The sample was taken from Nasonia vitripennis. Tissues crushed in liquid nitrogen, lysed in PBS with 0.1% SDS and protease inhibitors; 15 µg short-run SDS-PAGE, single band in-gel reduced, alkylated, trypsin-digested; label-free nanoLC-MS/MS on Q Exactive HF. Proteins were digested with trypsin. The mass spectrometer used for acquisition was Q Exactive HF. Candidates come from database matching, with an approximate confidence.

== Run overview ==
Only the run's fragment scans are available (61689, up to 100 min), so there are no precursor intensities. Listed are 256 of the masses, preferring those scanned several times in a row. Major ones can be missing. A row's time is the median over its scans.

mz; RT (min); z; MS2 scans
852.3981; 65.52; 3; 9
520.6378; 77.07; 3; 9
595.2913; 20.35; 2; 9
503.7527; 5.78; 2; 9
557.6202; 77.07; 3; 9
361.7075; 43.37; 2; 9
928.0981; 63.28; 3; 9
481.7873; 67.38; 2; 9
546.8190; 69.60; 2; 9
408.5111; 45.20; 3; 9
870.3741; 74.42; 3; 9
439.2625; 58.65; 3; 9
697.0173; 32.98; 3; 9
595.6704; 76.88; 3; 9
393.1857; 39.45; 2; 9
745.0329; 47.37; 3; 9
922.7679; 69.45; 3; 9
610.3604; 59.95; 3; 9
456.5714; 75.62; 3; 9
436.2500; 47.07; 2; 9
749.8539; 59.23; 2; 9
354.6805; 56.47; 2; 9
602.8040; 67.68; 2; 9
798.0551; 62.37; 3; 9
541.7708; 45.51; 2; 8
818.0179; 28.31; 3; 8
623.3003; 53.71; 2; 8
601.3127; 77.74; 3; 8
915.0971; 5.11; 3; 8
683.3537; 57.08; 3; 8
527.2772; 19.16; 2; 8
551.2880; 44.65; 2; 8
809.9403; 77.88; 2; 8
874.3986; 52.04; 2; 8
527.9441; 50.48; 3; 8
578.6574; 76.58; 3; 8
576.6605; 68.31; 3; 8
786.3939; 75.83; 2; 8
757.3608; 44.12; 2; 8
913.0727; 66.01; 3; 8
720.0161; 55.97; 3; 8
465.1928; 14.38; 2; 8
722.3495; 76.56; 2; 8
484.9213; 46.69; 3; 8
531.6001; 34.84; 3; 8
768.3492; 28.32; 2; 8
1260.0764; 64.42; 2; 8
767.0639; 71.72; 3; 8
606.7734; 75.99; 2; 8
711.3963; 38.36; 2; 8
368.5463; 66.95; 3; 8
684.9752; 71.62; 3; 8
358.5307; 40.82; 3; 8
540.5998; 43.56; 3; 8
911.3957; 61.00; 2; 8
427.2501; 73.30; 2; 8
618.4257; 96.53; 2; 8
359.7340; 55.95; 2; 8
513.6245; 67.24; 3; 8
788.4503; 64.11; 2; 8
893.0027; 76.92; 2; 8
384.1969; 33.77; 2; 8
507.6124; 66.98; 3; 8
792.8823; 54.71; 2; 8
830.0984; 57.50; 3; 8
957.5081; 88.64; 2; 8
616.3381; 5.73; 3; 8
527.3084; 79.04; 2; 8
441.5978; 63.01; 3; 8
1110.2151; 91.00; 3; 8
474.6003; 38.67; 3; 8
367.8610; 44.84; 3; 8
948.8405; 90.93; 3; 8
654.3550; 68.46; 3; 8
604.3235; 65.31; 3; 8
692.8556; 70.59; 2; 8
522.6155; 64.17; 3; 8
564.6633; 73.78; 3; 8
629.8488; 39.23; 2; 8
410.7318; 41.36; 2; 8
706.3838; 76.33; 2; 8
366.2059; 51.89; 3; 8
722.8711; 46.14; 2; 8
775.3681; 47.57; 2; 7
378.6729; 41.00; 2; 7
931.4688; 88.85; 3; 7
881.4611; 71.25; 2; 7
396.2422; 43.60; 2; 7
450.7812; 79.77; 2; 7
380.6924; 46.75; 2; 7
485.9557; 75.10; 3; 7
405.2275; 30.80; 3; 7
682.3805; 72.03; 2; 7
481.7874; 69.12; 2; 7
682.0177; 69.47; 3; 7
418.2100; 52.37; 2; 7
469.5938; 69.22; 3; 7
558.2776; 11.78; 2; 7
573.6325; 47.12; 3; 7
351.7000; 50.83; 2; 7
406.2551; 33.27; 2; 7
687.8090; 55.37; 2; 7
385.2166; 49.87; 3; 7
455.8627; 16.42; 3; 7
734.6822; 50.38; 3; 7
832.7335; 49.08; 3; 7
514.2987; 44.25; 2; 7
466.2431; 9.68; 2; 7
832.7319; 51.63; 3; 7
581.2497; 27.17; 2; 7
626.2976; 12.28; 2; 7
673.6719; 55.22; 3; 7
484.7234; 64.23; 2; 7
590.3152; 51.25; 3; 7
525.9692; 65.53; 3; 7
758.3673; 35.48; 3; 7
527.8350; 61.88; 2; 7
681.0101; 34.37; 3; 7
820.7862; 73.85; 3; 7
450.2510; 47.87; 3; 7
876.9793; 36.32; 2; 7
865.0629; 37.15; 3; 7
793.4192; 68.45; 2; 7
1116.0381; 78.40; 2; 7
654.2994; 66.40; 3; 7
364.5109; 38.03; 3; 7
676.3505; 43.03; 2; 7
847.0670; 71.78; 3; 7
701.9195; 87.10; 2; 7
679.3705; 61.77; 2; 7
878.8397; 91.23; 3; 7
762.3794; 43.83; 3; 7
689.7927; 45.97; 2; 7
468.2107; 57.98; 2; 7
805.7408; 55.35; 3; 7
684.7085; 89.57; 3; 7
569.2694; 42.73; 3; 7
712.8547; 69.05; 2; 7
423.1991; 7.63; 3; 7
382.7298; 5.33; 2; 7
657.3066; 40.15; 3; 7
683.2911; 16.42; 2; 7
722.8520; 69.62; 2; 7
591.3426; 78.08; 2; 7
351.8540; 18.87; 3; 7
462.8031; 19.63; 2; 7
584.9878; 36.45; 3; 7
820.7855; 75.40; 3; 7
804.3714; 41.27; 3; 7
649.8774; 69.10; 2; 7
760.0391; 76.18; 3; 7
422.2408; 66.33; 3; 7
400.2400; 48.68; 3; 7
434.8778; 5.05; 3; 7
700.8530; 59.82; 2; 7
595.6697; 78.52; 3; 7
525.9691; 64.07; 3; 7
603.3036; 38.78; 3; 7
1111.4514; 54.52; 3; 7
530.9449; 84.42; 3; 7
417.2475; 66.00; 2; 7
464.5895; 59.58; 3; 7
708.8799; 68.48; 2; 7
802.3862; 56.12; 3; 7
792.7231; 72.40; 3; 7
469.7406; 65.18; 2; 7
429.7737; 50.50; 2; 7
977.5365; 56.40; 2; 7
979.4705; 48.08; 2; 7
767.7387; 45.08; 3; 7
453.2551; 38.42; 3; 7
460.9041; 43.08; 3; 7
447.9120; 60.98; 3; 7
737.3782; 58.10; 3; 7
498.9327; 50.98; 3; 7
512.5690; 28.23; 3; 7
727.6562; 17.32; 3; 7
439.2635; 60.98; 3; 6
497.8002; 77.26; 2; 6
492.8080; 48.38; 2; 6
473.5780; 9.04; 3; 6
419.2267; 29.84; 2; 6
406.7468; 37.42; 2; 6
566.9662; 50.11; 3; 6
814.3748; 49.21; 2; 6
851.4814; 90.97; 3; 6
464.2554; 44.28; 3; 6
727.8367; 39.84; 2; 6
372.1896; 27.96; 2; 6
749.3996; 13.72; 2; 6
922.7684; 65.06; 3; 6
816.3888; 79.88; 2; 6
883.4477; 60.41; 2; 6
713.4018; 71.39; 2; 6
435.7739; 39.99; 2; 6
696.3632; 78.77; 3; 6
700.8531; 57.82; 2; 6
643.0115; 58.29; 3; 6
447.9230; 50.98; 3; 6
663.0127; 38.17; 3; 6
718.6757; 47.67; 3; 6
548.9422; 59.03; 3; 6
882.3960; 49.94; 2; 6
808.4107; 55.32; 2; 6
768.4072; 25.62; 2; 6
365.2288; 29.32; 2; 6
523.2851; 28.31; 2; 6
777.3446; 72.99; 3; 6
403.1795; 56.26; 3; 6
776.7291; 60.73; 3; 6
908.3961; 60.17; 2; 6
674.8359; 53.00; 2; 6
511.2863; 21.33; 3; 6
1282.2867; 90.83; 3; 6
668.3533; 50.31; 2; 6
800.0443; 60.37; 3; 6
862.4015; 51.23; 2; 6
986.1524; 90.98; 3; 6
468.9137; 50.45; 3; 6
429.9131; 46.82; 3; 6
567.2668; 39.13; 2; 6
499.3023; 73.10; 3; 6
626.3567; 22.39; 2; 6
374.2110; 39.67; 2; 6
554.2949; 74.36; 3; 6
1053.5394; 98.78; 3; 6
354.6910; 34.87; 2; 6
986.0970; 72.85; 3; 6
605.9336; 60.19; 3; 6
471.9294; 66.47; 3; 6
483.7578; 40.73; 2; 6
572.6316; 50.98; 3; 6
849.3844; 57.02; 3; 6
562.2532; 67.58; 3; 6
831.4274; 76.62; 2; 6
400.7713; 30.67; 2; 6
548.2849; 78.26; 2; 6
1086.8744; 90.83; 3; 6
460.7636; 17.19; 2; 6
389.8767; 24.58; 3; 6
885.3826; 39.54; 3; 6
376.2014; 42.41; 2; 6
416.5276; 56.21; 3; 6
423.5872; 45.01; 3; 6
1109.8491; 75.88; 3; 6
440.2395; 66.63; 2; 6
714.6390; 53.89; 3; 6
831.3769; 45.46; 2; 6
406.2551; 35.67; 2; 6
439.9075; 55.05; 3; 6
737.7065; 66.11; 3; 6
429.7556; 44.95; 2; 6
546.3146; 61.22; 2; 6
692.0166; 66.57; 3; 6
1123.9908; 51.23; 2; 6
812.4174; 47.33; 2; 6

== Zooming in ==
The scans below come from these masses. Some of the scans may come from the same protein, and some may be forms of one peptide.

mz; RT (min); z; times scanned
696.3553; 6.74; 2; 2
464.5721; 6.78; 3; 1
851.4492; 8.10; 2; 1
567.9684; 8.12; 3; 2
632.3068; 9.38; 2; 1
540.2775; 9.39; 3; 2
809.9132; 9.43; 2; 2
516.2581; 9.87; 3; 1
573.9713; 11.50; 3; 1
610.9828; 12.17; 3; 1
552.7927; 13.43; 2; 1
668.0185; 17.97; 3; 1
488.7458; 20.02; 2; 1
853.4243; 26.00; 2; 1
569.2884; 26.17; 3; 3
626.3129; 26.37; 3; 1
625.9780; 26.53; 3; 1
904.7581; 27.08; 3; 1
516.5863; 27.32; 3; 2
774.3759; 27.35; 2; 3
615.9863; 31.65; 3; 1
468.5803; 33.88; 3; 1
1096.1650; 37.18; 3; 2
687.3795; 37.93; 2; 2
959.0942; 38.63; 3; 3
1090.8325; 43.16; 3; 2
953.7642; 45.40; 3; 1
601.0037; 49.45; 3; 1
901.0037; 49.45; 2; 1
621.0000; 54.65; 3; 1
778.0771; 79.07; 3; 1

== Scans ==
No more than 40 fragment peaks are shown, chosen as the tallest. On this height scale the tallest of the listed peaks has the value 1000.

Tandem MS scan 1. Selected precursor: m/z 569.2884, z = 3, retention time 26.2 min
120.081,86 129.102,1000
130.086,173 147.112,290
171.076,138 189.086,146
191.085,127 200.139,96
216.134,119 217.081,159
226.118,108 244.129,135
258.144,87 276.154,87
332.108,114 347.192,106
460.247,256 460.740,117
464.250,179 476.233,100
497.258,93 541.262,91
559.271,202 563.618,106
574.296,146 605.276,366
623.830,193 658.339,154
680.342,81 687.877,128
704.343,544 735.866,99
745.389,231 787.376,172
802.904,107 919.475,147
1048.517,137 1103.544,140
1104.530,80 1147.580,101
Proposed peptides:
1. TDDKVVESKVEEAEK	99%
Source protein: Enolase-phosphatase E1 (A0A7M7Q3N3)
Peak identities: 129.102: y1-18, 704.343: y6, 605.276: y5, 147.112: y1, 745.389: y13^2+, 559.271: b5, 623.830: y11^2+, 130.086: y1-17, 787.376: b7, 217.081: b2, 658.339: b6, 919.475: y8, 574.296: y10^2+, 189.086: a2, 1048.517: y9, 244.129: internal-DK, 687.877: y12^2+, 216.134: internal-SK, 332.108: b3, 802.904: y14^2+, 347.192: y3, 1147.580: y10, 476.233: y4, 541.262: b5-18, 258.144: y2-18, 276.154: y2

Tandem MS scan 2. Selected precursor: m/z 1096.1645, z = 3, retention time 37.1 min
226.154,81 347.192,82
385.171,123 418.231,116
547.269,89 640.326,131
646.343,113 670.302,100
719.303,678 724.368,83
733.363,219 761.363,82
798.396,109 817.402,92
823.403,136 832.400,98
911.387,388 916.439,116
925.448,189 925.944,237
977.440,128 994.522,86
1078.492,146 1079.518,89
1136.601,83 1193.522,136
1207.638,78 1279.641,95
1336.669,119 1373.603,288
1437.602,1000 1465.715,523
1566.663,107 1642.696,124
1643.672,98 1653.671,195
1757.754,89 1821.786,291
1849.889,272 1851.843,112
Proposed peptides:
1. DAPKEEKPVAAAEEPASEPM[+15.9949]DTSEDVEAAEK	99%
Source protein: Enolase-phosphatase E1 (A0A7M7Q3N3)
Peak identities: 1437.602: y13, 719.303: y13^2+, 1465.715: b14, 911.387: y17^2+, 1821.786: y17, 1373.603: y26^2+, 1849.889: b18, 925.944: b18^2+ iso1, 733.363: b14^2+, 1653.671: y15, 925.448: b18^2+, 1078.492: y10, 1193.522: y11, 977.440: y9, 385.171: internal-EPAS, 1336.669: b13, 916.439: b18-18^2+, 418.231: y4, 646.343: y6, 798.396: b7, 1566.663: y14, 670.302: b6, 817.402: b16^2+, 547.269: y5, 994.522: b9, 1136.601: b11, 724.368: b14-18^2+, 761.363: y7, 347.192: y3, 226.154: internal-PK, 1207.638: b12

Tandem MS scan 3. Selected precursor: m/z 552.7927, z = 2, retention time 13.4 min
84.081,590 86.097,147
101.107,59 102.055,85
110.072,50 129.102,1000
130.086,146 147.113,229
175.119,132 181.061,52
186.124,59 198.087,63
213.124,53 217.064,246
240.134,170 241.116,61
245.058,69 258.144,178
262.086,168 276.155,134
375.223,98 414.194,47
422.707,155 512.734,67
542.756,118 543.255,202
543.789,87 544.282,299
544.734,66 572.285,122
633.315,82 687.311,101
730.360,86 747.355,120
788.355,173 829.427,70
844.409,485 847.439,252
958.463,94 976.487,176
Proposed peptides:
1. KETEEIVEK	99%
Source protein: Enolase-phosphatase E1 (A0A7M7Q3N3)
Peak identities: 129.102: y1-18, 84.081: immonium K-17, 544.282: parent-17^2+, 847.439: y7, 147.113: y1, 258.144: b2, 976.487: y8, 240.134: b2-18, 86.097: immonium L/I, 130.086: y1-17, 276.155: y2, 375.223: y3, 958.463: b8, 543.789: parent-18^2+, 730.360: b6, 102.055: immonium E, 829.427: b7, 241.116: b2-17, 101.107: a1

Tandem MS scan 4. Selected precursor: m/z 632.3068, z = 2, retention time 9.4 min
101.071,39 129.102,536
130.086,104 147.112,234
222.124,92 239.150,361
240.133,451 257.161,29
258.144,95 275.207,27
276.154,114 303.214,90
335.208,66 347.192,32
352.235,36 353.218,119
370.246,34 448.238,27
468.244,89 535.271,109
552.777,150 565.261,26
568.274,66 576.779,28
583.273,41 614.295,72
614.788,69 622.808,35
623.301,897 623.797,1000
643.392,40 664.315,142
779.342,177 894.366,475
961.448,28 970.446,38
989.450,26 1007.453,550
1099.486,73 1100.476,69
Proposed peptides:
1. QKIDDESTAEK	99%
Source protein: Enolase-phosphatase E1 (A0A7M7Q3N3)
Peak identities: 623.797: parent-17^2+, 623.301: parent-18^2+, 1007.453: y9, 129.102: y1-18, 894.366: y8, 240.133: b2-17, 239.150: b2-18, 147.112: y1, 779.342: y7, 664.315: y6, 353.218: b3-17, 276.154: y2, 535.271: y5, 130.086: y1-17, 258.144: y2-18, 468.244: b4-17, 1099.486: b10-18, 1100.476: b10-17, 568.274: y10^2+, 583.273: b5-17, 101.071: a1, 970.446: b9-18, 352.235: b3-18, 370.246: b3, 347.192: y3, 257.161: b2, 448.238: y4, 989.450: y9-18

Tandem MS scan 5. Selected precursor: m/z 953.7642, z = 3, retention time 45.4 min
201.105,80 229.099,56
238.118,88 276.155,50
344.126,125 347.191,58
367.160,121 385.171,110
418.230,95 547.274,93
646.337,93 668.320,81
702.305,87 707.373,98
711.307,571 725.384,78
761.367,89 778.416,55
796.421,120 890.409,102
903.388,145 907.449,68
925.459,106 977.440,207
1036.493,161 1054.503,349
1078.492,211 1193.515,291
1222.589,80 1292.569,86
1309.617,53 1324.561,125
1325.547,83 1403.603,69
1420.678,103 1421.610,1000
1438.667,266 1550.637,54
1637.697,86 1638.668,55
Against scan 2, the neutral mass is about 427.20 Da lighter. The peaks in common include scan 2's y3, y4, y5, y6, y7, y9, y10 and y11.
Proposed peptides:
1. EEKPVAAAEEPASEPMDTSEDVEAAEK	99%
Source protein: Enolase-phosphatase E1 (A0A7M7Q3N3)
Peak identities: 1421.610: y13, 711.307: y13^2+, 1054.503: b10, 1193.515: y11, 1438.667: b14, 1078.492: y10, 977.440: y9, 1036.493: b10-18, 903.388: y17^2+, 344.126: internal-PMD, 1324.561: y12, 796.421: b8, 385.171: internal-EPAS, 925.459: b9, 1420.678: b14-18, 890.409: y8, 707.373: b7-18, 418.230: y4, 547.274: y5, 646.337: y6, 761.367: y7, 702.305: y13-18^2+, 1637.697: y15, 1292.569: b25^2+, 201.105: y4-17^2+, 1222.589: b12, 725.384: b7, 1403.603: y13-18, 907.449: b9-18, 347.191: y3, 229.099: internal-PM, 778.416: b8-18, 1550.637: y14, 1309.617: b13, 276.155: y2

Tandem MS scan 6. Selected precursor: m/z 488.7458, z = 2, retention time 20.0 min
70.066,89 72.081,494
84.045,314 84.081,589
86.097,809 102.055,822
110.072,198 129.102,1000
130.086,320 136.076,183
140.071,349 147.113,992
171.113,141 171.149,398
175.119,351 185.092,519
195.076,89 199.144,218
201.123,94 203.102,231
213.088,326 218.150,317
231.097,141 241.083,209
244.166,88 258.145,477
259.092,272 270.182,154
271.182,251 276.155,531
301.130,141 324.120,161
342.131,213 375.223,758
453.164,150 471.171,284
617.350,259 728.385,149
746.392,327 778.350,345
Against scan 3, this peptide measures about 128.09 Da lighter. The peaks in common include that scan's y1, y2 and y3.
Proposed peptides:
1. ETEEIVEK	99%
Source protein: Enolase-phosphatase E1 (A0A7M7Q3N3)
Peak identities: 129.102: y1-18, 147.113: y1, 102.055: a1, 86.097: immonium L/I, 375.223: y3, 84.081: immonium K-17, 276.155: y2, 72.081: immonium V, 258.145: y2-18, 746.392: y6, 213.088: b2-18, 130.086: y1-17, 84.045: immonium E-18, 471.171: b4-18, 259.092: internal-EE, 617.350: y5, 203.102: a2, 342.131: b3-18, 241.083: internal-EE-18, 728.385: y6-18, 231.097: b2

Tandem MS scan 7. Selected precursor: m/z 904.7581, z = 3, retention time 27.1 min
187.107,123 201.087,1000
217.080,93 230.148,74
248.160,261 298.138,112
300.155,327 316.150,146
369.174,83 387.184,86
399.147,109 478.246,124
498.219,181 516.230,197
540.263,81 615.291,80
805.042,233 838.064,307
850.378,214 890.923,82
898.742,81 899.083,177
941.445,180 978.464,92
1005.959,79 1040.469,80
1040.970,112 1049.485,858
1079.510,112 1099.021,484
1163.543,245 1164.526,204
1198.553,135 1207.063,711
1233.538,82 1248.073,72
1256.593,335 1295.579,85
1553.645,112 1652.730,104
Proposed peptides:
1. AEVSEVSETKVEESETKNEETETK	99%
Source protein: Enolase-phosphatase E1 (A0A7M7Q3N3)
Peak identities: 201.087: b2, 1049.485: y18^2+, 1207.063: y21^2+, 1099.021: y19^2+, 1256.593: y22^2+, 300.155: b3, 838.064: y22^3+, 248.160: y2, 1163.543: y20^2+, 805.042: y21^3+, 850.378: y7, 516.230: b5, 498.219: b5-18, 941.445: y16^2+, 899.083: parent-17^3+, 316.150: internal-EVS, 1198.553: y21-17^2+, 478.246: y4, 187.107: internal-VS, 298.138: internal-EVS-18, 1079.510: y9, 1040.970: y18-17^2+, 1652.730: y14, 217.080: internal-SE, 978.464: y8, 387.184: b4, 1295.579: y11, 369.174: b4-18, 890.923: y15^2+, 540.263: y9^2+, 898.742: parent-18^3+, 1040.469: y18-18^2+, 615.291: b6, 1005.959: y17^2+, 230.148: y2-18, 1248.073: y22-17^2+

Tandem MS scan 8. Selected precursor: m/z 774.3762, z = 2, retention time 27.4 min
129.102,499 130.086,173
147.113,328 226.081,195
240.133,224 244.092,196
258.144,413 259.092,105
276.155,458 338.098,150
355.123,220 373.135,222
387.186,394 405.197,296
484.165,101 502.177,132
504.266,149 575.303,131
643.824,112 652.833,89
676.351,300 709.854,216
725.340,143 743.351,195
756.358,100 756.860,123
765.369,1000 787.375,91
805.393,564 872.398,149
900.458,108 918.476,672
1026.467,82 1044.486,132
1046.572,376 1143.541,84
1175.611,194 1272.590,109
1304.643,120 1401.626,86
Proposed peptides:
1. ENEEKIETAVEEK	99%
Source protein: Enolase-phosphatase E1 (A0A7M7Q3N3)
Peak identities: 765.369: parent-18^2+, 918.476: y8, 805.393: y7, 129.102: y1-18, 276.155: y2, 258.144: y2-18, 387.186: y3-18, 1046.572: y9, 147.113: y1, 676.351: y6, 405.197: y3, 373.135: b3, 355.123: b3-18, 709.854: y12^2+, 244.092: b2, 226.081: b2-18, 743.351: b6, 1175.611: y10, 130.086: y1-17, 872.398: b7, 504.266: y4, 725.340: b6-18, 1044.486: b9, 502.177: b4, 575.303: y5, 643.824: y11-18^2+, 1272.590: b11, 900.458: y8-18, 259.092: internal-EE, 484.165: b4-18, 787.375: y7-18, 652.833: y11^2+, 1401.626: b12, 1143.541: b10, 1026.467: b9-18

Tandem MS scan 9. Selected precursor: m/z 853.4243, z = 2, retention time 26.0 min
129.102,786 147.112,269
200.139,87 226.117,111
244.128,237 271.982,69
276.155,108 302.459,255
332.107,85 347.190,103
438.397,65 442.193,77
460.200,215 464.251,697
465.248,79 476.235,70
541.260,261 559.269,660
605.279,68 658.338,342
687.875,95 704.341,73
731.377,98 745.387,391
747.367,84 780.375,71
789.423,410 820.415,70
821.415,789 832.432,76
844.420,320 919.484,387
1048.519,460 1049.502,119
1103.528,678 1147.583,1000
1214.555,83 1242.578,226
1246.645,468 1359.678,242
The same neutral mass as scan 1, in a different charge state and at about the same time. Recurring here: that scan's y4, y5, y6, y8, y9, y10, y12^2+ and y13^2+.
Proposed peptides:
1. TDDKVVESKVEEAEK	99%
Source protein: Enolase-phosphatase E1 (A0A7M7Q3N3)
Peak identities: 1147.583: y10, 129.102: y1-18, 559.269: b5, 1246.645: y11, 1048.519: y9, 745.387: y13^2+, 919.484: y8, 658.338: b6, 844.420: parent-18^2+, 147.112: y1, 541.260: b5-18, 1359.678: b12, 244.128: internal-DK, 460.200: b4, 276.155: y2, 347.190: y3, 687.875: y12^2+, 332.107: b3, 442.193: b4-18, 832.432: y7, 704.341: y6, 780.375: b14^2+, 476.235: y4, 605.279: y5

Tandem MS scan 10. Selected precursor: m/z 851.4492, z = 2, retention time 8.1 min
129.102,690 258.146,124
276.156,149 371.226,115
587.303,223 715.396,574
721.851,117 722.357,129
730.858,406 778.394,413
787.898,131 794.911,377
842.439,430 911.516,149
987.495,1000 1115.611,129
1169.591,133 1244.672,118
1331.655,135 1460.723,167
Proposed peptides:
1. IKESEKPVEEKEEK	99%
Source protein: Enolase-phosphatase E1 (A0A7M7Q3N3)
Peak identities: 987.495: y8, 129.102: y1-18, 715.396: b6, 842.439: parent-18^2+, 778.394: b13^2+, 730.858: y12^2+, 794.911: y13^2+, 587.303: b5, 1460.723: y12, 911.516: b8, 276.156: y2, 1331.655: y11, 1169.591: b10, 1115.611: y9, 722.357: y12-17^2+, 258.146: y2-18, 721.851: y12-18^2+, 371.226: b3

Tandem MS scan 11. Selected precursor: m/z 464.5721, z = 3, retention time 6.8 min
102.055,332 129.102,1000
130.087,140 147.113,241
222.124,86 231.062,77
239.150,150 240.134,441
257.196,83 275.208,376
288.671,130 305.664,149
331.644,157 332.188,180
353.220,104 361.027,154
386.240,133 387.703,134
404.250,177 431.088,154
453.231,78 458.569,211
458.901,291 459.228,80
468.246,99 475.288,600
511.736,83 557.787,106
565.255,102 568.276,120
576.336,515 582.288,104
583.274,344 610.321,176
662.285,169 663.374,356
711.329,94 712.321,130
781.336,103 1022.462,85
Relative to scan 4, this peptide measures about 128.10 Da heavier. Recurring here: scan 4's y1. Moved by the same mass: scan 4's y2 to 404.250 (y3 here), y3 to 475.288 (y4 here), y4 to 576.336 (y5 here), y5 to 663.374 (y6 here), y8 to 1022.462 (y9 here).
Proposed peptides:
1. QKIDDESTAEKK	99%
Source protein: Enolase-phosphatase E1 (A0A7M7Q3N3)
Peak identities: 129.102: y1-18, 475.288: y4, 576.336: y5, 240.134: b2-17, 275.208: y2, 663.374: y6, 583.274: b5-17, 102.055: immonium E, 458.901: parent-17^3+, 147.113: y1, 458.569: parent-18^3+, 332.188: y6^2+, 404.250: y3, 239.150: b2-18, 130.087: y1-17, 387.703: y7-18^2+, 386.240: y3-18, 288.671: y5^2+, 712.321: b6-17, 568.276: y10^2+, 582.288: b5-18, 353.220: b3-17, 468.246: b4-17, 711.329: b6-18, 1022.462: y9, 511.736: y9^2+, 257.196: y2-18, 231.062: internal-DD

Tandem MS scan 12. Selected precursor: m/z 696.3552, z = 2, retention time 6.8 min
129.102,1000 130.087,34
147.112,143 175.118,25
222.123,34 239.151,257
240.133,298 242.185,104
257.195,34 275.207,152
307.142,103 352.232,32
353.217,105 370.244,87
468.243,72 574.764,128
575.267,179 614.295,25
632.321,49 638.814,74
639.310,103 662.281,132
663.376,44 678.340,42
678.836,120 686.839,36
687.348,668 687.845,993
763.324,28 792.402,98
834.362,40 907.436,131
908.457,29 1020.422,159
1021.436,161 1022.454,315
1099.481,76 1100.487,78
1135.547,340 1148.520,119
The same neutral mass as scan 11, in a different charge state and at about the same time. Recurring here: that scan's y1, y2, y6 and y9.
Proposed peptides:
1. QKIDDESTAEKK	99%
Source protein: Enolase-phosphatase E1 (A0A7M7Q3N3)
Peak identities: 129.102: y1-18, 687.845: parent-17^2+, 687.348: parent-18^2+, 1135.547: y10, 1022.454: y9, 240.133: b2-17, 239.151: b2-18, 275.207: y2, 147.112: y1, 907.436: y8, 353.217: b3-17, 242.185: internal-KI, 792.402: y7, 370.244: b3, 1100.487: b10-17, 1099.481: b10-18, 468.243: b4-17, 632.321: y11^2+, 663.376: y6, 130.087: y1-17, 257.195: y2-18, 352.232: b3-18, 614.295: b11-18^2+

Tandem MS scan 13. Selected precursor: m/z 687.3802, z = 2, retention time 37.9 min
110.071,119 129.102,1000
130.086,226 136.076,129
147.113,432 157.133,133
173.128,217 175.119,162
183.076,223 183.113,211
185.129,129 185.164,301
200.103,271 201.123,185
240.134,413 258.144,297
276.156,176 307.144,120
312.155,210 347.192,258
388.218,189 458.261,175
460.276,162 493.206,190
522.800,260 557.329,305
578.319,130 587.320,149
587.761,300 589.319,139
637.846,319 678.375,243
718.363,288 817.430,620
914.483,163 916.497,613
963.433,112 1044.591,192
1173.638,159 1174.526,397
Proposed peptides:
1. VTEKVVEEIAEK	99%
Source protein: Enolase-phosphatase E1 (A0A7M7Q3N3)
Peak identities: 129.102: y1-18, 817.430: y7, 916.497: y8, 147.113: y1, 637.846: y11^2+, 557.329: b5, 258.144: y2-18, 718.363: y6, 522.800: y9^2+, 347.192: y3, 678.375: parent-18^2+, 130.086: y1-17, 173.128: a2, 183.113: b2-18, 312.155: b3-18, 1044.591: y9, 201.123: b2, 276.156: y2, 458.261: b4, 914.483: b8, 460.276: y4, 1173.638: y10, 587.320: y10^2+, 589.319: y5, 157.133: internal-IA-28, 578.319: y10-18^2+, 185.129: internal-IA

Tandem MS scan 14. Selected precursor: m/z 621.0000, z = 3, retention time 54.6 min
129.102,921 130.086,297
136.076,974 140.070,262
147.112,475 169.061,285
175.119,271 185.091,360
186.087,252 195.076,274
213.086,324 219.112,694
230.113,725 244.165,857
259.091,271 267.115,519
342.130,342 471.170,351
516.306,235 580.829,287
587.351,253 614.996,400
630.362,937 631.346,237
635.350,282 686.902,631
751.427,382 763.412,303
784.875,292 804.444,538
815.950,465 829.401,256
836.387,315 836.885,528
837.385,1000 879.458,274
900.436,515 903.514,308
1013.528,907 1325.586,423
Proposed peptides:
1. ETEEIVEKVAEKVTEK	99%
Source protein: Enolase-phosphatase E1 (A0A7M7Q3N3)
Peak identities: 630.362: y11^2+, 129.102: y1-18, 686.902: y12^2+, 804.444: y7, 147.112: y1, 815.950: y14^2+, 614.996: parent-18^3+, 751.427: y13^2+, 471.170: b4-18, 342.130: b3-18, 213.086: b2-18, 903.514: y8, 130.086: y1-17, 580.829: y10^2+, 516.306: y9^2+

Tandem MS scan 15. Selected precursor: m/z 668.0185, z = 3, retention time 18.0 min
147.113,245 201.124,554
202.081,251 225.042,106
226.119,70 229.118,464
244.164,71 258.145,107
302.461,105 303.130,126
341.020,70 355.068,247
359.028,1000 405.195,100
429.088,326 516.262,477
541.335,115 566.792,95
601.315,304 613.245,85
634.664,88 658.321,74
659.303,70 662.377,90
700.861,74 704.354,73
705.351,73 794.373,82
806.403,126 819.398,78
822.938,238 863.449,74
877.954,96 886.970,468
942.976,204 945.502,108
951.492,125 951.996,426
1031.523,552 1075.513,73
Proposed peptides:
1. VEEAEKIKESEKPVEEK at M+1	90%
Source protein: Enolase-phosphatase E1 (A0A7M7Q3N3)
Peak identities: 201.124: a2, 886.970: y15^2+, 229.118: b2, 951.996: y16^2+ iso1, 601.315: y5, 147.113: y1, 942.976: y16-17^2+, 951.492: y16^2+, 945.502: y8, 258.145: y2-18, 405.195: y3, 877.954: y15-18^2+, 634.664: y16^3+, 863.449: b15^2+, 700.861: b12^2+

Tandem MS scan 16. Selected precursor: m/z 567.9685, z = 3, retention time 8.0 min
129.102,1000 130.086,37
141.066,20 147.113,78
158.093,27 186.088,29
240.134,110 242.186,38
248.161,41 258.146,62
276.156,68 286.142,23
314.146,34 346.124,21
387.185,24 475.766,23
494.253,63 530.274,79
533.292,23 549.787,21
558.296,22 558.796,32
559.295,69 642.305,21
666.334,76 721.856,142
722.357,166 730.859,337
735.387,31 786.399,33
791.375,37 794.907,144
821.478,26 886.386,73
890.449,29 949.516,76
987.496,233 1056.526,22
Same neutral mass as scan 10, at another charge and at about the same time. The peaks in common include that scan's y2, y8, y12^2+ and y13^2+.
Proposed peptides:
1. IKESEKPVEEKEEK	99%
Source protein: Enolase-phosphatase E1 (A0A7M7Q3N3)
Peak identities: 129.102: y1-18, 730.859: y12^2+, 987.496: y8, 722.357: y12-18^2+ iso1, 794.907: y13^2+, 721.856: y12-18^2+, 530.274: y13^3+, 147.113: y1, 666.334: y11^2+, 276.156: y2, 494.253: y8^2+, 258.146: y2-18, 242.186: b2, 130.086: y1-17, 791.375: y6, 786.399: y13-17^2+, 890.449: y7, 387.185: y3-18, 533.292: y4, 558.296: y9^2+, 549.787: y9-17^2+, 346.124: internal-ESE

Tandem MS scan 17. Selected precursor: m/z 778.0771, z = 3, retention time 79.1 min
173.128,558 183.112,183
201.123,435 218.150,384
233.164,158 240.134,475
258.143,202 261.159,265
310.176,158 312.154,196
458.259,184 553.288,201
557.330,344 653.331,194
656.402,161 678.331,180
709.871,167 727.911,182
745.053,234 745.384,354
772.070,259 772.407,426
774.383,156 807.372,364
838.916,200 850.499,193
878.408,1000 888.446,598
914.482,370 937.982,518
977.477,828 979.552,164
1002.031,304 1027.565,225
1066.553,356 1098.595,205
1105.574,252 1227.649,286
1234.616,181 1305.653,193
Compared with scan 13, the neutral mass is about 958.46 Da heavier. The peaks in common include that scan's b2, b4, b5 and b8. Moved by the same mass, divided by the ion's charge: scan 13's y1 to 1105.574 (y10 here), y2 to 1234.616 (y11 here), y3 to 1305.653 (y12 here), y9^2+ to 1002.031 (y18^2+ here), y10^2+ to 1066.553 (y19^2+ here).
Proposed peptides:
1. VTEKVVEEIAEKVAEETTEAK	99%
Source protein: Enolase-phosphatase E1 (A0A7M7Q3N3)
Peak identities: 878.408: y8, 977.477: y9, 888.446: y16^2+, 173.128: a2, 937.982: y17^2+, 240.134: internal-EK-18, 201.123: b2, 772.407: parent-17^3+, 218.150: y2, 914.482: b8, 807.372: y7, 1066.553: y19^2+, 745.384: y20^3+ iso1, 557.330: b5, 1002.031: y18^2+, 1227.649: b11, 772.070: parent-18^3+, 1105.574: y10, 745.053: y20^3+, 1027.565: b9, 1098.595: b10, 258.143: internal-EK, 553.288: y10^2+, 838.916: y15^2+, 312.154: b3-18, 653.331: y12^2+, 1305.653: y12, 458.259: b4, 183.112: b2-18, 727.911: b13^2+, 1234.616: y11, 678.331: y6, 709.871: y13^2+, 656.402: b6, 774.383: y14^2+

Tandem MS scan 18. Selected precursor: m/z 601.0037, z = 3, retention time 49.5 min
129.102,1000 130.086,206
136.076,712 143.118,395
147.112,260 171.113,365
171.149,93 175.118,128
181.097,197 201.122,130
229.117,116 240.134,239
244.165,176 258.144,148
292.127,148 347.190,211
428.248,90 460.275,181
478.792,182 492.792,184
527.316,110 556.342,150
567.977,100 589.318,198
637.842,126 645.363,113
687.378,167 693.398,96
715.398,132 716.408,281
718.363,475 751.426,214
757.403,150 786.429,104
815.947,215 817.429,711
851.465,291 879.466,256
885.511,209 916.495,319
Relative to scan 13, this peptide measures about 427.24 Da heavier. Recurring here: scan 13's y1, y3, y4, y5, y6, y7, y8 and y11^2+. Moved by the same mass: that scan's b4 to 885.511 (b8 here).
Proposed peptides:
1. VAEKVTEKVVEEIAEK	99%
Source protein: Enolase-phosphatase E1 (A0A7M7Q3N3)
Peak identities: 129.102: y1-18, 817.429: y7, 718.363: y6, 143.118: a2, 171.113: b2, 916.495: y8, 851.465: y15^2+, 147.112: y1, 815.947: y14^2+, 751.426: y13^2+, 347.190: y3, 885.511: b8, 130.086: y1-17, 589.318: y5, 492.792: b9^2+, 460.275: y4, 687.378: y12^2+, 757.403: b7, 258.144: y2-18, 201.122: internal-VT, 637.842: y11^2+, 229.117: internal-VE, 527.316: b5, 567.977: y15^3+, 428.248: b4

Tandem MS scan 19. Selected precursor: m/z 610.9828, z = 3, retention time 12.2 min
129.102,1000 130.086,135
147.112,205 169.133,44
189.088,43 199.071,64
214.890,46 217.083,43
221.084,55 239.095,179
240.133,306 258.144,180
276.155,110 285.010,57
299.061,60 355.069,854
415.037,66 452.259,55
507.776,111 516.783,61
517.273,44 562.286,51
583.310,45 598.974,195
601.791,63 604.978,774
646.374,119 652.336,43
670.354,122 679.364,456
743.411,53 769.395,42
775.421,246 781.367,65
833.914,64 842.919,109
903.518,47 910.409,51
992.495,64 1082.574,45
Proposed peptides:
1. ESEKPVEEKEEKIEK	99%
Source protein: Enolase-phosphatase E1 (A0A7M7Q3N3)
Peak identities: 129.102: y1-18, 604.978: parent-18^3+, 679.364: y11^2+, 775.421: y6, 147.112: y1, 258.144: y2-18, 130.086: y1-17, 646.374: y5, 507.776: y8-18^2+, 276.155: y2, 842.919: b14^2+, 781.367: b7-18, 199.071: b2-18, 833.914: b14-18^2+, 516.783: y8^2+, 452.259: y7^2+, 743.411: y12^2+, 910.409: b8-18, 903.518: y7, 583.310: internal-PVEEK, 189.088: a2, 217.083: b2, 652.336: b6-18, 769.395: b13-18^2+

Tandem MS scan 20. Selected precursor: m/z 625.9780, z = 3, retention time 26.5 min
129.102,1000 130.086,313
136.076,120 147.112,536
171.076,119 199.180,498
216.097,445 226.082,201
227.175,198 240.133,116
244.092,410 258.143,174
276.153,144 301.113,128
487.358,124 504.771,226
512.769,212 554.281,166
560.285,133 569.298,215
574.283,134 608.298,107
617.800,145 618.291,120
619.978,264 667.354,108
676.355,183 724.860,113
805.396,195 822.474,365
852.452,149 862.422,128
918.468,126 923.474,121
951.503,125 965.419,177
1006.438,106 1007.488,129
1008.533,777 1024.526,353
Compared with scan 8, this peptide measures about 328.17 Da heavier. Recurring here: scan 8's y1, y2, y6, y7 and y8.
Proposed peptides:
1. EAKENEEKIETAVEEK	90%
Source protein: Enolase-phosphatase E1 (A0A7M7Q3N3)
Peak identities: 129.102: y1-18, 147.112: y1, 130.086: y1-17, 619.978: parent-18^3+, 805.396: y7, 676.355: y6, 258.143: y2-18, 276.153: y2, 918.468: y8

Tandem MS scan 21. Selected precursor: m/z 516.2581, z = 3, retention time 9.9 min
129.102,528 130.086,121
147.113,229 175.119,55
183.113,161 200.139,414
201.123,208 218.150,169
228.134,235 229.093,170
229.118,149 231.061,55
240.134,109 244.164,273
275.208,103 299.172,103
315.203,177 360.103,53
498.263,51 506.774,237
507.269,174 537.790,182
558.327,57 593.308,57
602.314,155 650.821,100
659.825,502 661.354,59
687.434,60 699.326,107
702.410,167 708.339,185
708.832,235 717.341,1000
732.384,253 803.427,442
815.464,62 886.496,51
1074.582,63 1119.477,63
Proposed peptides:
1. IDDESTAEKKDAPK	99%
Source protein: Enolase-phosphatase E1 (A0A7M7Q3N3)
Peak identities: 717.341: y13^2+, 129.102: y1-18, 659.825: y12^2+, 244.164: y2, 708.832: y13-17^2+, 147.113: y1, 201.123: a2, 708.339: y13-18^2+, 537.790: y10^2+, 315.203: y3, 602.314: y11^2+, 229.118: b2, 130.086: y1-17, 650.821: y12-18^2+, 1074.582: y10, 815.464: y7, 593.308: y11-18^2+, 558.327: y5, 231.061: internal-DD, 360.103: internal-DDE, 886.496: y8
Looks chimeric with: NLAASSPDKK (2+), giving 228.134: b2, 275.208: y2, 299.172: b3, 661.354: y6, 732.384: y7, 803.427: y8

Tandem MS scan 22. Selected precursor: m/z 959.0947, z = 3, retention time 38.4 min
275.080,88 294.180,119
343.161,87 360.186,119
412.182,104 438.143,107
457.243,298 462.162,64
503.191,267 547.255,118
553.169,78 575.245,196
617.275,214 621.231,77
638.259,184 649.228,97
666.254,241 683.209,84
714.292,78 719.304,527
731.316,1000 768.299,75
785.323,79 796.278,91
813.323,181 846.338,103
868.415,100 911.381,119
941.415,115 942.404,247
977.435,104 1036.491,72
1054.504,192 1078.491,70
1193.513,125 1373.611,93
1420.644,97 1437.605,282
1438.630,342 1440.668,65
Compared with scan 5, this peptide measures about 15.99 Da heavier. The peaks in common include scan 5's b10, y9, y10 and y11. Moved by the same mass, divided by the ion's charge: that scan's y13 to 1437.605, y13^2+ to 719.304, y17^2+ to 911.381.
Proposed peptides:
1. EEKPVAAAEEPASEPM[+15.9949]DTSEDVEAAEK	60%
Source protein: Enolase-phosphatase E1 (A0A7M7Q3N3), if the peptide is right
Peak identities: 719.304: y13^2+, 1437.605: y13, 1054.504: b10, 1193.513: y11, 911.381: y17^2+, 941.415: b18-17^2+, 977.435: y9, 1420.644: b14-18, 1373.611: y26^2+, 343.161: internal-AAAE, 1036.491: b10-18, 1078.491: y10

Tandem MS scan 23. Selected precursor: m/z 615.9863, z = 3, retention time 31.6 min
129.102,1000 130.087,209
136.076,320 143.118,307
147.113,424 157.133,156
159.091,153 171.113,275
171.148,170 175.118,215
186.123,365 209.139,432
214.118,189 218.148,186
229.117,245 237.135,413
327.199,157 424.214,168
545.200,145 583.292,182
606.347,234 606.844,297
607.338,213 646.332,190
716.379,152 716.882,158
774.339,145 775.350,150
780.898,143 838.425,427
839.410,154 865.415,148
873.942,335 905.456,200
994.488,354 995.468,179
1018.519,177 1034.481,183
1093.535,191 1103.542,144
Proposed peptides:
1. VADETKVEAEKVEEAAK	99%
Source protein: Enolase-phosphatase E1 (A0A7M7Q3N3)
Peak identities: 129.102: y1-18, 838.425: y15^2+, 147.113: y1, 873.942: y16^2+, 143.118: a2, 171.113: b2, 130.087: y1-17, 646.332: y6, 218.148: y2, 716.882: y13^2+ iso1, 716.379: y13^2+, 865.415: y16-17^2+, 1103.542: y10, 780.898: y14^2+

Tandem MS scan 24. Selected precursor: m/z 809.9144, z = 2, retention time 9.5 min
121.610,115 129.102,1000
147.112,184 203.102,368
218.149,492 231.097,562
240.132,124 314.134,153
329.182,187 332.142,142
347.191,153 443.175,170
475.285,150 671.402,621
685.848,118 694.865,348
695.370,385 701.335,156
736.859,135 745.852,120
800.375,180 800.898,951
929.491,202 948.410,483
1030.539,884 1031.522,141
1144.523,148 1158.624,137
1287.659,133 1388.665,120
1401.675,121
Proposed peptides:
1. TETEKTEEPVKEAK	99%
Source protein: Enolase-phosphatase E1 (A0A7M7Q3N3)
Peak identities: 129.102: y1-18, 800.898: parent-18^2+, 1030.539: y9, 671.402: y6, 231.097: b2, 218.149: y2, 948.410: b8, 695.370: y12^2+ iso1, 203.102: a2, 694.865: y12^2+, 929.491: y8, 329.182: y3-18, 147.112: y1, 443.175: b4-18, 701.335: b12^2+, 314.134: b3-18, 347.191: y3, 475.285: y4, 1144.523: b10, 332.142: b3, 1158.624: y10, 736.859: b13^2+, 1287.659: y11, 1401.675: b12, 685.848: y12-18^2+

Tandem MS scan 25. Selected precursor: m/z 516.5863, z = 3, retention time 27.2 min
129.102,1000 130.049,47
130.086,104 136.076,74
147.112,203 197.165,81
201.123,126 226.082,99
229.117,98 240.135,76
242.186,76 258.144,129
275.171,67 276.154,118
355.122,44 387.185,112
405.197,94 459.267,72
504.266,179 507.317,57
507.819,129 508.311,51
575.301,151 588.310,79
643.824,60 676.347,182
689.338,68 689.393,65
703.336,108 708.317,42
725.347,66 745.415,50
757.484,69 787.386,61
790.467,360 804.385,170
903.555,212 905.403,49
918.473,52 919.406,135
Same neutral mass as scan 8, at another charge and at about the same time. The peaks in common include scan 8's y1, y2, y3, y4, y5, y6 and y8.
Proposed peptides:
1. ENEEKIETAVEEK	99%
Source protein: Enolase-phosphatase E1 (A0A7M7Q3N3)
Peak identities: 129.102: y1-18, 147.112: y1, 676.347: y6, 504.266: y4, 575.301: y5, 258.144: y2-18, 276.154: y2, 387.185: y3-18, 130.086: y1-17, 226.082: b2-18, 405.197: y3, 588.310: y10^2+, 725.347: b6-18, 787.386: y7-18, 643.824: y11-18^2+, 918.473: y8, 355.122: b3-18

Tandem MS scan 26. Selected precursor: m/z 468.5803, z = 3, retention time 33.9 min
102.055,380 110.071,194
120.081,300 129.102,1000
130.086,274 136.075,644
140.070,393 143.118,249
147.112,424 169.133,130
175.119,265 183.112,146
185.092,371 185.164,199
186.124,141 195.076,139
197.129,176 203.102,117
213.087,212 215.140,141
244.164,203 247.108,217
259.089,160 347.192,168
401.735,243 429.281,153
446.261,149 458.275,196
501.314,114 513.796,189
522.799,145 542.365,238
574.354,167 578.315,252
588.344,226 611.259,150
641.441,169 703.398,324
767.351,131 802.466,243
Compared with scan 6, this peptide measures about 427.24 Da heavier. Shared peaks include scan 6's y1. Moved by the same mass: that scan's y2 to 703.398 (y6 here), y3 to 802.466 (y7 here).
Proposed peptides:
1. ETEEIVEKVAEK	99%
Source protein: Enolase-phosphatase E1 (A0A7M7Q3N3)
Peak identities: 129.102: y1-18, 147.112: y1, 102.055: a1, 703.398: y6, 130.086: y1-17, 578.315: y10-18^2+, 802.466: y7, 401.735: y7^2+, 213.087: b2-18, 458.275: y8^2+, 513.796: y9-18^2+, 347.192: y3, 574.354: y5, 446.261: y4, 522.799: y9^2+, 203.102: a2

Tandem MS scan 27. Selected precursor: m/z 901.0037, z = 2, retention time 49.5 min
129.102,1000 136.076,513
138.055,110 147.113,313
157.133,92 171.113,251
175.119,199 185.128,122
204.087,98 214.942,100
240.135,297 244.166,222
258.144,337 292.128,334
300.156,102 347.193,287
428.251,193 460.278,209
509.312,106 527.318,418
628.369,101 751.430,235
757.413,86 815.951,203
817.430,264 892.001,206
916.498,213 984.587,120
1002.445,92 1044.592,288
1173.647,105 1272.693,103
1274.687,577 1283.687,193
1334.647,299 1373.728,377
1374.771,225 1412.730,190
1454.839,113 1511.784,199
Same neutral mass as scan 18, at another charge and at about the same time. Recurring here: scan 18's b7, y1, y3, y4, y7, y8, y13^2+ and y14^2+.
Proposed peptides:
1. VAEKVTEKVVEEIAEK	99%
Source protein: Enolase-phosphatase E1 (A0A7M7Q3N3)
Peak identities: 129.102: y1-18, 1274.687: y11, 527.318: b5, 258.144: y2-18, 147.113: y1, 1044.592: y9, 347.193: y3, 817.430: y7, 171.113: b2, 751.430: y13^2+, 916.498: y8, 460.278: y4, 892.001: parent-18^2+, 815.951: y14^2+, 428.251: b4, 185.128: internal-IA, 509.312: b5-18, 1173.647: y10, 300.156: b3, 628.369: b6, 157.133: internal-IA-28, 757.413: b7

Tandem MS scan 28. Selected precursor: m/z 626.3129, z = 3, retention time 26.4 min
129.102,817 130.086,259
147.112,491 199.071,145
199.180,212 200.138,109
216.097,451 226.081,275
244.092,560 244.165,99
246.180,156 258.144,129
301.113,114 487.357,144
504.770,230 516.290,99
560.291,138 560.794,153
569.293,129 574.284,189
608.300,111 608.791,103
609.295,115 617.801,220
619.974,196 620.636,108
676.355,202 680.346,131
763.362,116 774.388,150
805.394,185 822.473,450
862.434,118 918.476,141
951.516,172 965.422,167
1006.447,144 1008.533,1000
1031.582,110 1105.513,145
Proposed peptides:
1. EAKENEEKIETAVEEK at M+1	90%
Source protein: Enolase-phosphatase E1 (A0A7M7Q3N3)
Peak identities: 129.102: y1-18, 147.112: y1, 130.086: y1-17, 676.355: y6, 619.974: parent-18^3+, 805.394: y7, 774.388: y13^2+, 918.476: y8, 258.144: y2-18

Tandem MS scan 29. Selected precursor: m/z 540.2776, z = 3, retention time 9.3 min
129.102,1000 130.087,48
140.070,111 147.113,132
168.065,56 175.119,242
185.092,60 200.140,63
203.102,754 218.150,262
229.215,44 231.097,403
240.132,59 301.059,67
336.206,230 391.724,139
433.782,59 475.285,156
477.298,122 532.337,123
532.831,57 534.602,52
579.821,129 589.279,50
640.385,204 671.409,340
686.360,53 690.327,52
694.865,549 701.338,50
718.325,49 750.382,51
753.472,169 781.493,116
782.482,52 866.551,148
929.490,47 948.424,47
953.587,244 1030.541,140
The same neutral mass as scan 24, at another charge and at about the same time. Shared peaks include that scan's b12^2+, y1, y2, y4, y6, y8, y9 and y12^2+.
Proposed peptides:
1. TETEKTEEPVKEAK	99%
Source protein: Enolase-phosphatase E1 (A0A7M7Q3N3)
Peak identities: 129.102: y1-18, 203.102: a2, 694.865: y12^2+, 231.097: b2, 671.409: y6, 218.150: y2, 336.206: y6^2+, 475.285: y4, 1030.541: y9, 391.724: y7-18^2+, 147.113: y1, 579.821: y10^2+, 200.140: y2-18, 686.360: y12-17^2+, 534.602: parent-17^3+, 690.327: b6, 750.382: y13-18^2+, 589.279: b5, 701.338: b12^2+, 130.087: y1-17, 948.424: b8, 929.490: y8

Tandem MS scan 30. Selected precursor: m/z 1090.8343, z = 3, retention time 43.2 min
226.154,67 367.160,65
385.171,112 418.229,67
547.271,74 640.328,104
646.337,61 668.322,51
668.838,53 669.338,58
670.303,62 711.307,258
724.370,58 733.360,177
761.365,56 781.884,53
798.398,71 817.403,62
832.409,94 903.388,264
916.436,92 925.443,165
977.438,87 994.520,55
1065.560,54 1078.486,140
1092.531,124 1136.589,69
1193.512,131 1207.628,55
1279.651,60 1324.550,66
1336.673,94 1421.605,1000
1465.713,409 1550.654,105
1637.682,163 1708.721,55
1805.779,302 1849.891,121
Against scan 2, the neutral mass is about 15.99 Da lighter. The peaks in common include that scan's b18^2+, y4, y5, y6, y7, y9, y10 and y11. Shifted by that mass, divided by the ion's charge: scan 2's y13 to 1421.605, y13^2+ to 711.307, y14 to 1550.654, y15 to 1637.682, y17 to 1805.779.
Proposed peptides:
1. DAPKEEKPVAAAEEPASEPMDTSEDVEAAEK	99%
Source protein: Enolase-phosphatase E1 (A0A7M7Q3N3)
Peak identities: 1421.605: y13, 1465.713: b14, 1805.779: y17, 903.388: y17^2+, 711.307: y13^2+, 733.360: b14^2+, 925.443: b18^2+, 1637.682: y15, 1078.486: y10, 1193.512: y11, 1849.891: b18, 385.171: internal-EPAS, 1550.654: y14, 1336.673: b13, 916.436: b18-18^2+, 977.438: y9, 547.271: y5, 798.398: b7, 1136.589: b11, 226.154: internal-PK, 418.229: y4, 1324.550: y12, 670.303: b6, 817.403: b16^2+, 646.337: y6, 669.338: b13^2+ iso1, 761.365: y7, 1207.628: b12, 1708.721: y16, 994.520: b9, 1065.560: b10, 781.884: b15^2+, 668.838: b13^2+

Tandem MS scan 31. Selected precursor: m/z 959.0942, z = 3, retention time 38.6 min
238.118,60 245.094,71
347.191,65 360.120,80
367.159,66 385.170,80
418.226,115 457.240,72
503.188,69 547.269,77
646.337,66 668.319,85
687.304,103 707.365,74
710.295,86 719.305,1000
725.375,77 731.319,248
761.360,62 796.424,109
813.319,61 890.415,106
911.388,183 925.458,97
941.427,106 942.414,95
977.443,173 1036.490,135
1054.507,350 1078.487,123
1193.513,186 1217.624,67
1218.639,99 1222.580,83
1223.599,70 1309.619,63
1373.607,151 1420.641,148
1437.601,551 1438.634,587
Compared with scan 5, the neutral mass is about 15.99 Da heavier. Recurring here: scan 5's y4, y5, y6, y7, y8, y9, y10 and y11. Moved by the same mass, divided by the ion's charge: that scan's y13 to 1437.601, y13^2+ to 719.305, y17^2+ to 911.388.
Proposed peptides:
1. EEKPVAAAEEPASEPM[+15.9949]DTSEDVEAAEK	99%
Source protein: Enolase-phosphatase E1 (A0A7M7Q3N3)
Peak identities: 719.305: y13^2+, 1437.601: y13, 1054.507: b10, 1193.513: y11, 911.388: y17^2+, 977.443: y9, 1373.607: y26^2+, 1420.641: b14-18, 1036.490: b10-18, 1078.487: y10, 418.226: y4, 796.424: b8, 890.415: y8, 687.304: y13-64^2+, 925.458: b9, 710.295: y13-18^2+, 1222.580: b12, 385.170: internal-EPAS, 360.120: internal-PM[+15.9949]D, 725.375: b7, 547.269: y5, 707.365: b7-18, 245.094: internal-PM[+15.9949], 646.337: y6, 347.191: y3, 1309.619: b13, 761.360: y7

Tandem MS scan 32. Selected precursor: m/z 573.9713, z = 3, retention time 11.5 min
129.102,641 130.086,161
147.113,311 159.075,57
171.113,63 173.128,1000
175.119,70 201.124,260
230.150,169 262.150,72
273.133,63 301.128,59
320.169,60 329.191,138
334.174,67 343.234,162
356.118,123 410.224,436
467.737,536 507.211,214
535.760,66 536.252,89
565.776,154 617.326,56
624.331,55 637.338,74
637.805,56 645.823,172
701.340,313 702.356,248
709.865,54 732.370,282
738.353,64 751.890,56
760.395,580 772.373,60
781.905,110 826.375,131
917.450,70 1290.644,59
Proposed peptides:
1. TVTKTETEKTEEPVK	90%
Source protein: Enolase-phosphatase E1 (A0A7M7Q3N3)
Peak identities: 173.128: a2, 129.102: y1-18, 760.395: y13^2+, 147.113: y1, 201.124: b2, 645.823: y11^2+, 230.150: internal-TK, 343.234: y3, 130.086: y1-17, 1290.644: y11, 751.890: y13-17^2+, 709.865: y12^2+

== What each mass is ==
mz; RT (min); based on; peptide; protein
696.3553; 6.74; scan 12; QKIDDESTAEKK; Enolase-phosphatase E1 (A0A7M7Q3N3)
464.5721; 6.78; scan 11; QKIDDESTAEKK; Enolase-phosphatase E1 (A0A7M7Q3N3)
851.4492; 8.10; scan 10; IKESEKPVEEKEEK; Enolase-phosphatase E1 (A0A7M7Q3N3)
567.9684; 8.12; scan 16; IKESEKPVEEKEEK; Enolase-phosphatase E1 (A0A7M7Q3N3)
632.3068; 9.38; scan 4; QKIDDESTAEK; Enolase-phosphatase E1 (A0A7M7Q3N3)
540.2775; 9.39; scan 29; TETEKTEEPVKEAK; Enolase-phosphatase E1 (A0A7M7Q3N3)
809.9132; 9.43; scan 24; TETEKTEEPVKEAK; Enolase-phosphatase E1 (A0A7M7Q3N3)
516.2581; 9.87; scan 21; IDDESTAEKKDAPK; Enolase-phosphatase E1 (A0A7M7Q3N3)
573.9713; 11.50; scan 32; TVTKTETEKTEEPVK; Enolase-phosphatase E1 (A0A7M7Q3N3)
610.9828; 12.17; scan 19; ESEKPVEEKEEKIEK; Enolase-phosphatase E1 (A0A7M7Q3N3)
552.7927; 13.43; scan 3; KETEEIVEK; Enolase-phosphatase E1 (A0A7M7Q3N3)
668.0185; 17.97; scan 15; VEEAEKIKESEKPVEEK at M+1; Enolase-phosphatase E1 (A0A7M7Q3N3)
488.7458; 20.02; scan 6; ETEEIVEK; Enolase-phosphatase E1 (A0A7M7Q3N3)
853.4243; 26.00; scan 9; TDDKVVESKVEEAEK; Enolase-phosphatase E1 (A0A7M7Q3N3)
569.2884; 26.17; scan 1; TDDKVVESKVEEAEK; Enolase-phosphatase E1 (A0A7M7Q3N3)
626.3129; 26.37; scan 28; EAKENEEKIETAVEEK at M+1; Enolase-phosphatase E1 (A0A7M7Q3N3)
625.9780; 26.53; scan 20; EAKENEEKIETAVEEK; Enolase-phosphatase E1 (A0A7M7Q3N3)
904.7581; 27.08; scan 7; AEVSEVSETKVEESETKNEETETK; Enolase-phosphatase E1 (A0A7M7Q3N3)
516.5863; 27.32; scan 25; ENEEKIETAVEEK; Enolase-phosphatase E1 (A0A7M7Q3N3)
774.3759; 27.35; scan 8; ENEEKIETAVEEK; Enolase-phosphatase E1 (A0A7M7Q3N3)
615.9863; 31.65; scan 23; VADETKVEAEKVEEAAK; Enolase-phosphatase E1 (A0A7M7Q3N3)
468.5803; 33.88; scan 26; ETEEIVEKVAEK; Enolase-phosphatase E1 (A0A7M7Q3N3)
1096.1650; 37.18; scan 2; DAPKEEKPVAAAEEPASEPM[+15.9949]DTSEDVEAAEK; Enolase-phosphatase E1 (A0A7M7Q3N3)
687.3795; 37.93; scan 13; VTEKVVEEIAEK; Enolase-phosphatase E1 (A0A7M7Q3N3)
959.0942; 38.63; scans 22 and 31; EEKPVAAAEEPASEPM[+15.9949]DTSEDVEAAEK; Enolase-phosphatase E1 (A0A7M7Q3N3)
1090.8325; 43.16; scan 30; DAPKEEKPVAAAEEPASEPMDTSEDVEAAEK; Enolase-phosphatase E1 (A0A7M7Q3N3)
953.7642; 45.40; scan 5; EEKPVAAAEEPASEPMDTSEDVEAAEK; Enolase-phosphatase E1 (A0A7M7Q3N3)
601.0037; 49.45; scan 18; VAEKVTEKVVEEIAEK; Enolase-phosphatase E1 (A0A7M7Q3N3)
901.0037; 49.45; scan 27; VAEKVTEKVVEEIAEK; Enolase-phosphatase E1 (A0A7M7Q3N3)
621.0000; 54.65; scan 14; ETEEIVEKVAEKVTEK; Enolase-phosphatase E1 (A0A7M7Q3N3)
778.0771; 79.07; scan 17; VTEKVVEEIAEKVAEETTEAK; Enolase-phosphatase E1 (A0A7M7Q3N3)

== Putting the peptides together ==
- Scans 1, 2, 3, 4, 5, 6, 7, 8, 9, 10, 11, 12, 13, 14, 15, 16, 17, 18, 19, 20, 21, 23, 24, 25, 26, 27, 28, 29, 30, 31 and 32: 22 peptides of Enolase-phosphatase E1 (A0A7M7Q3N3). These scans cover residues 264-306, 312-343, 358-388, 391-414 and 427-477 of its 639 residues. Scan 22 may belong here too.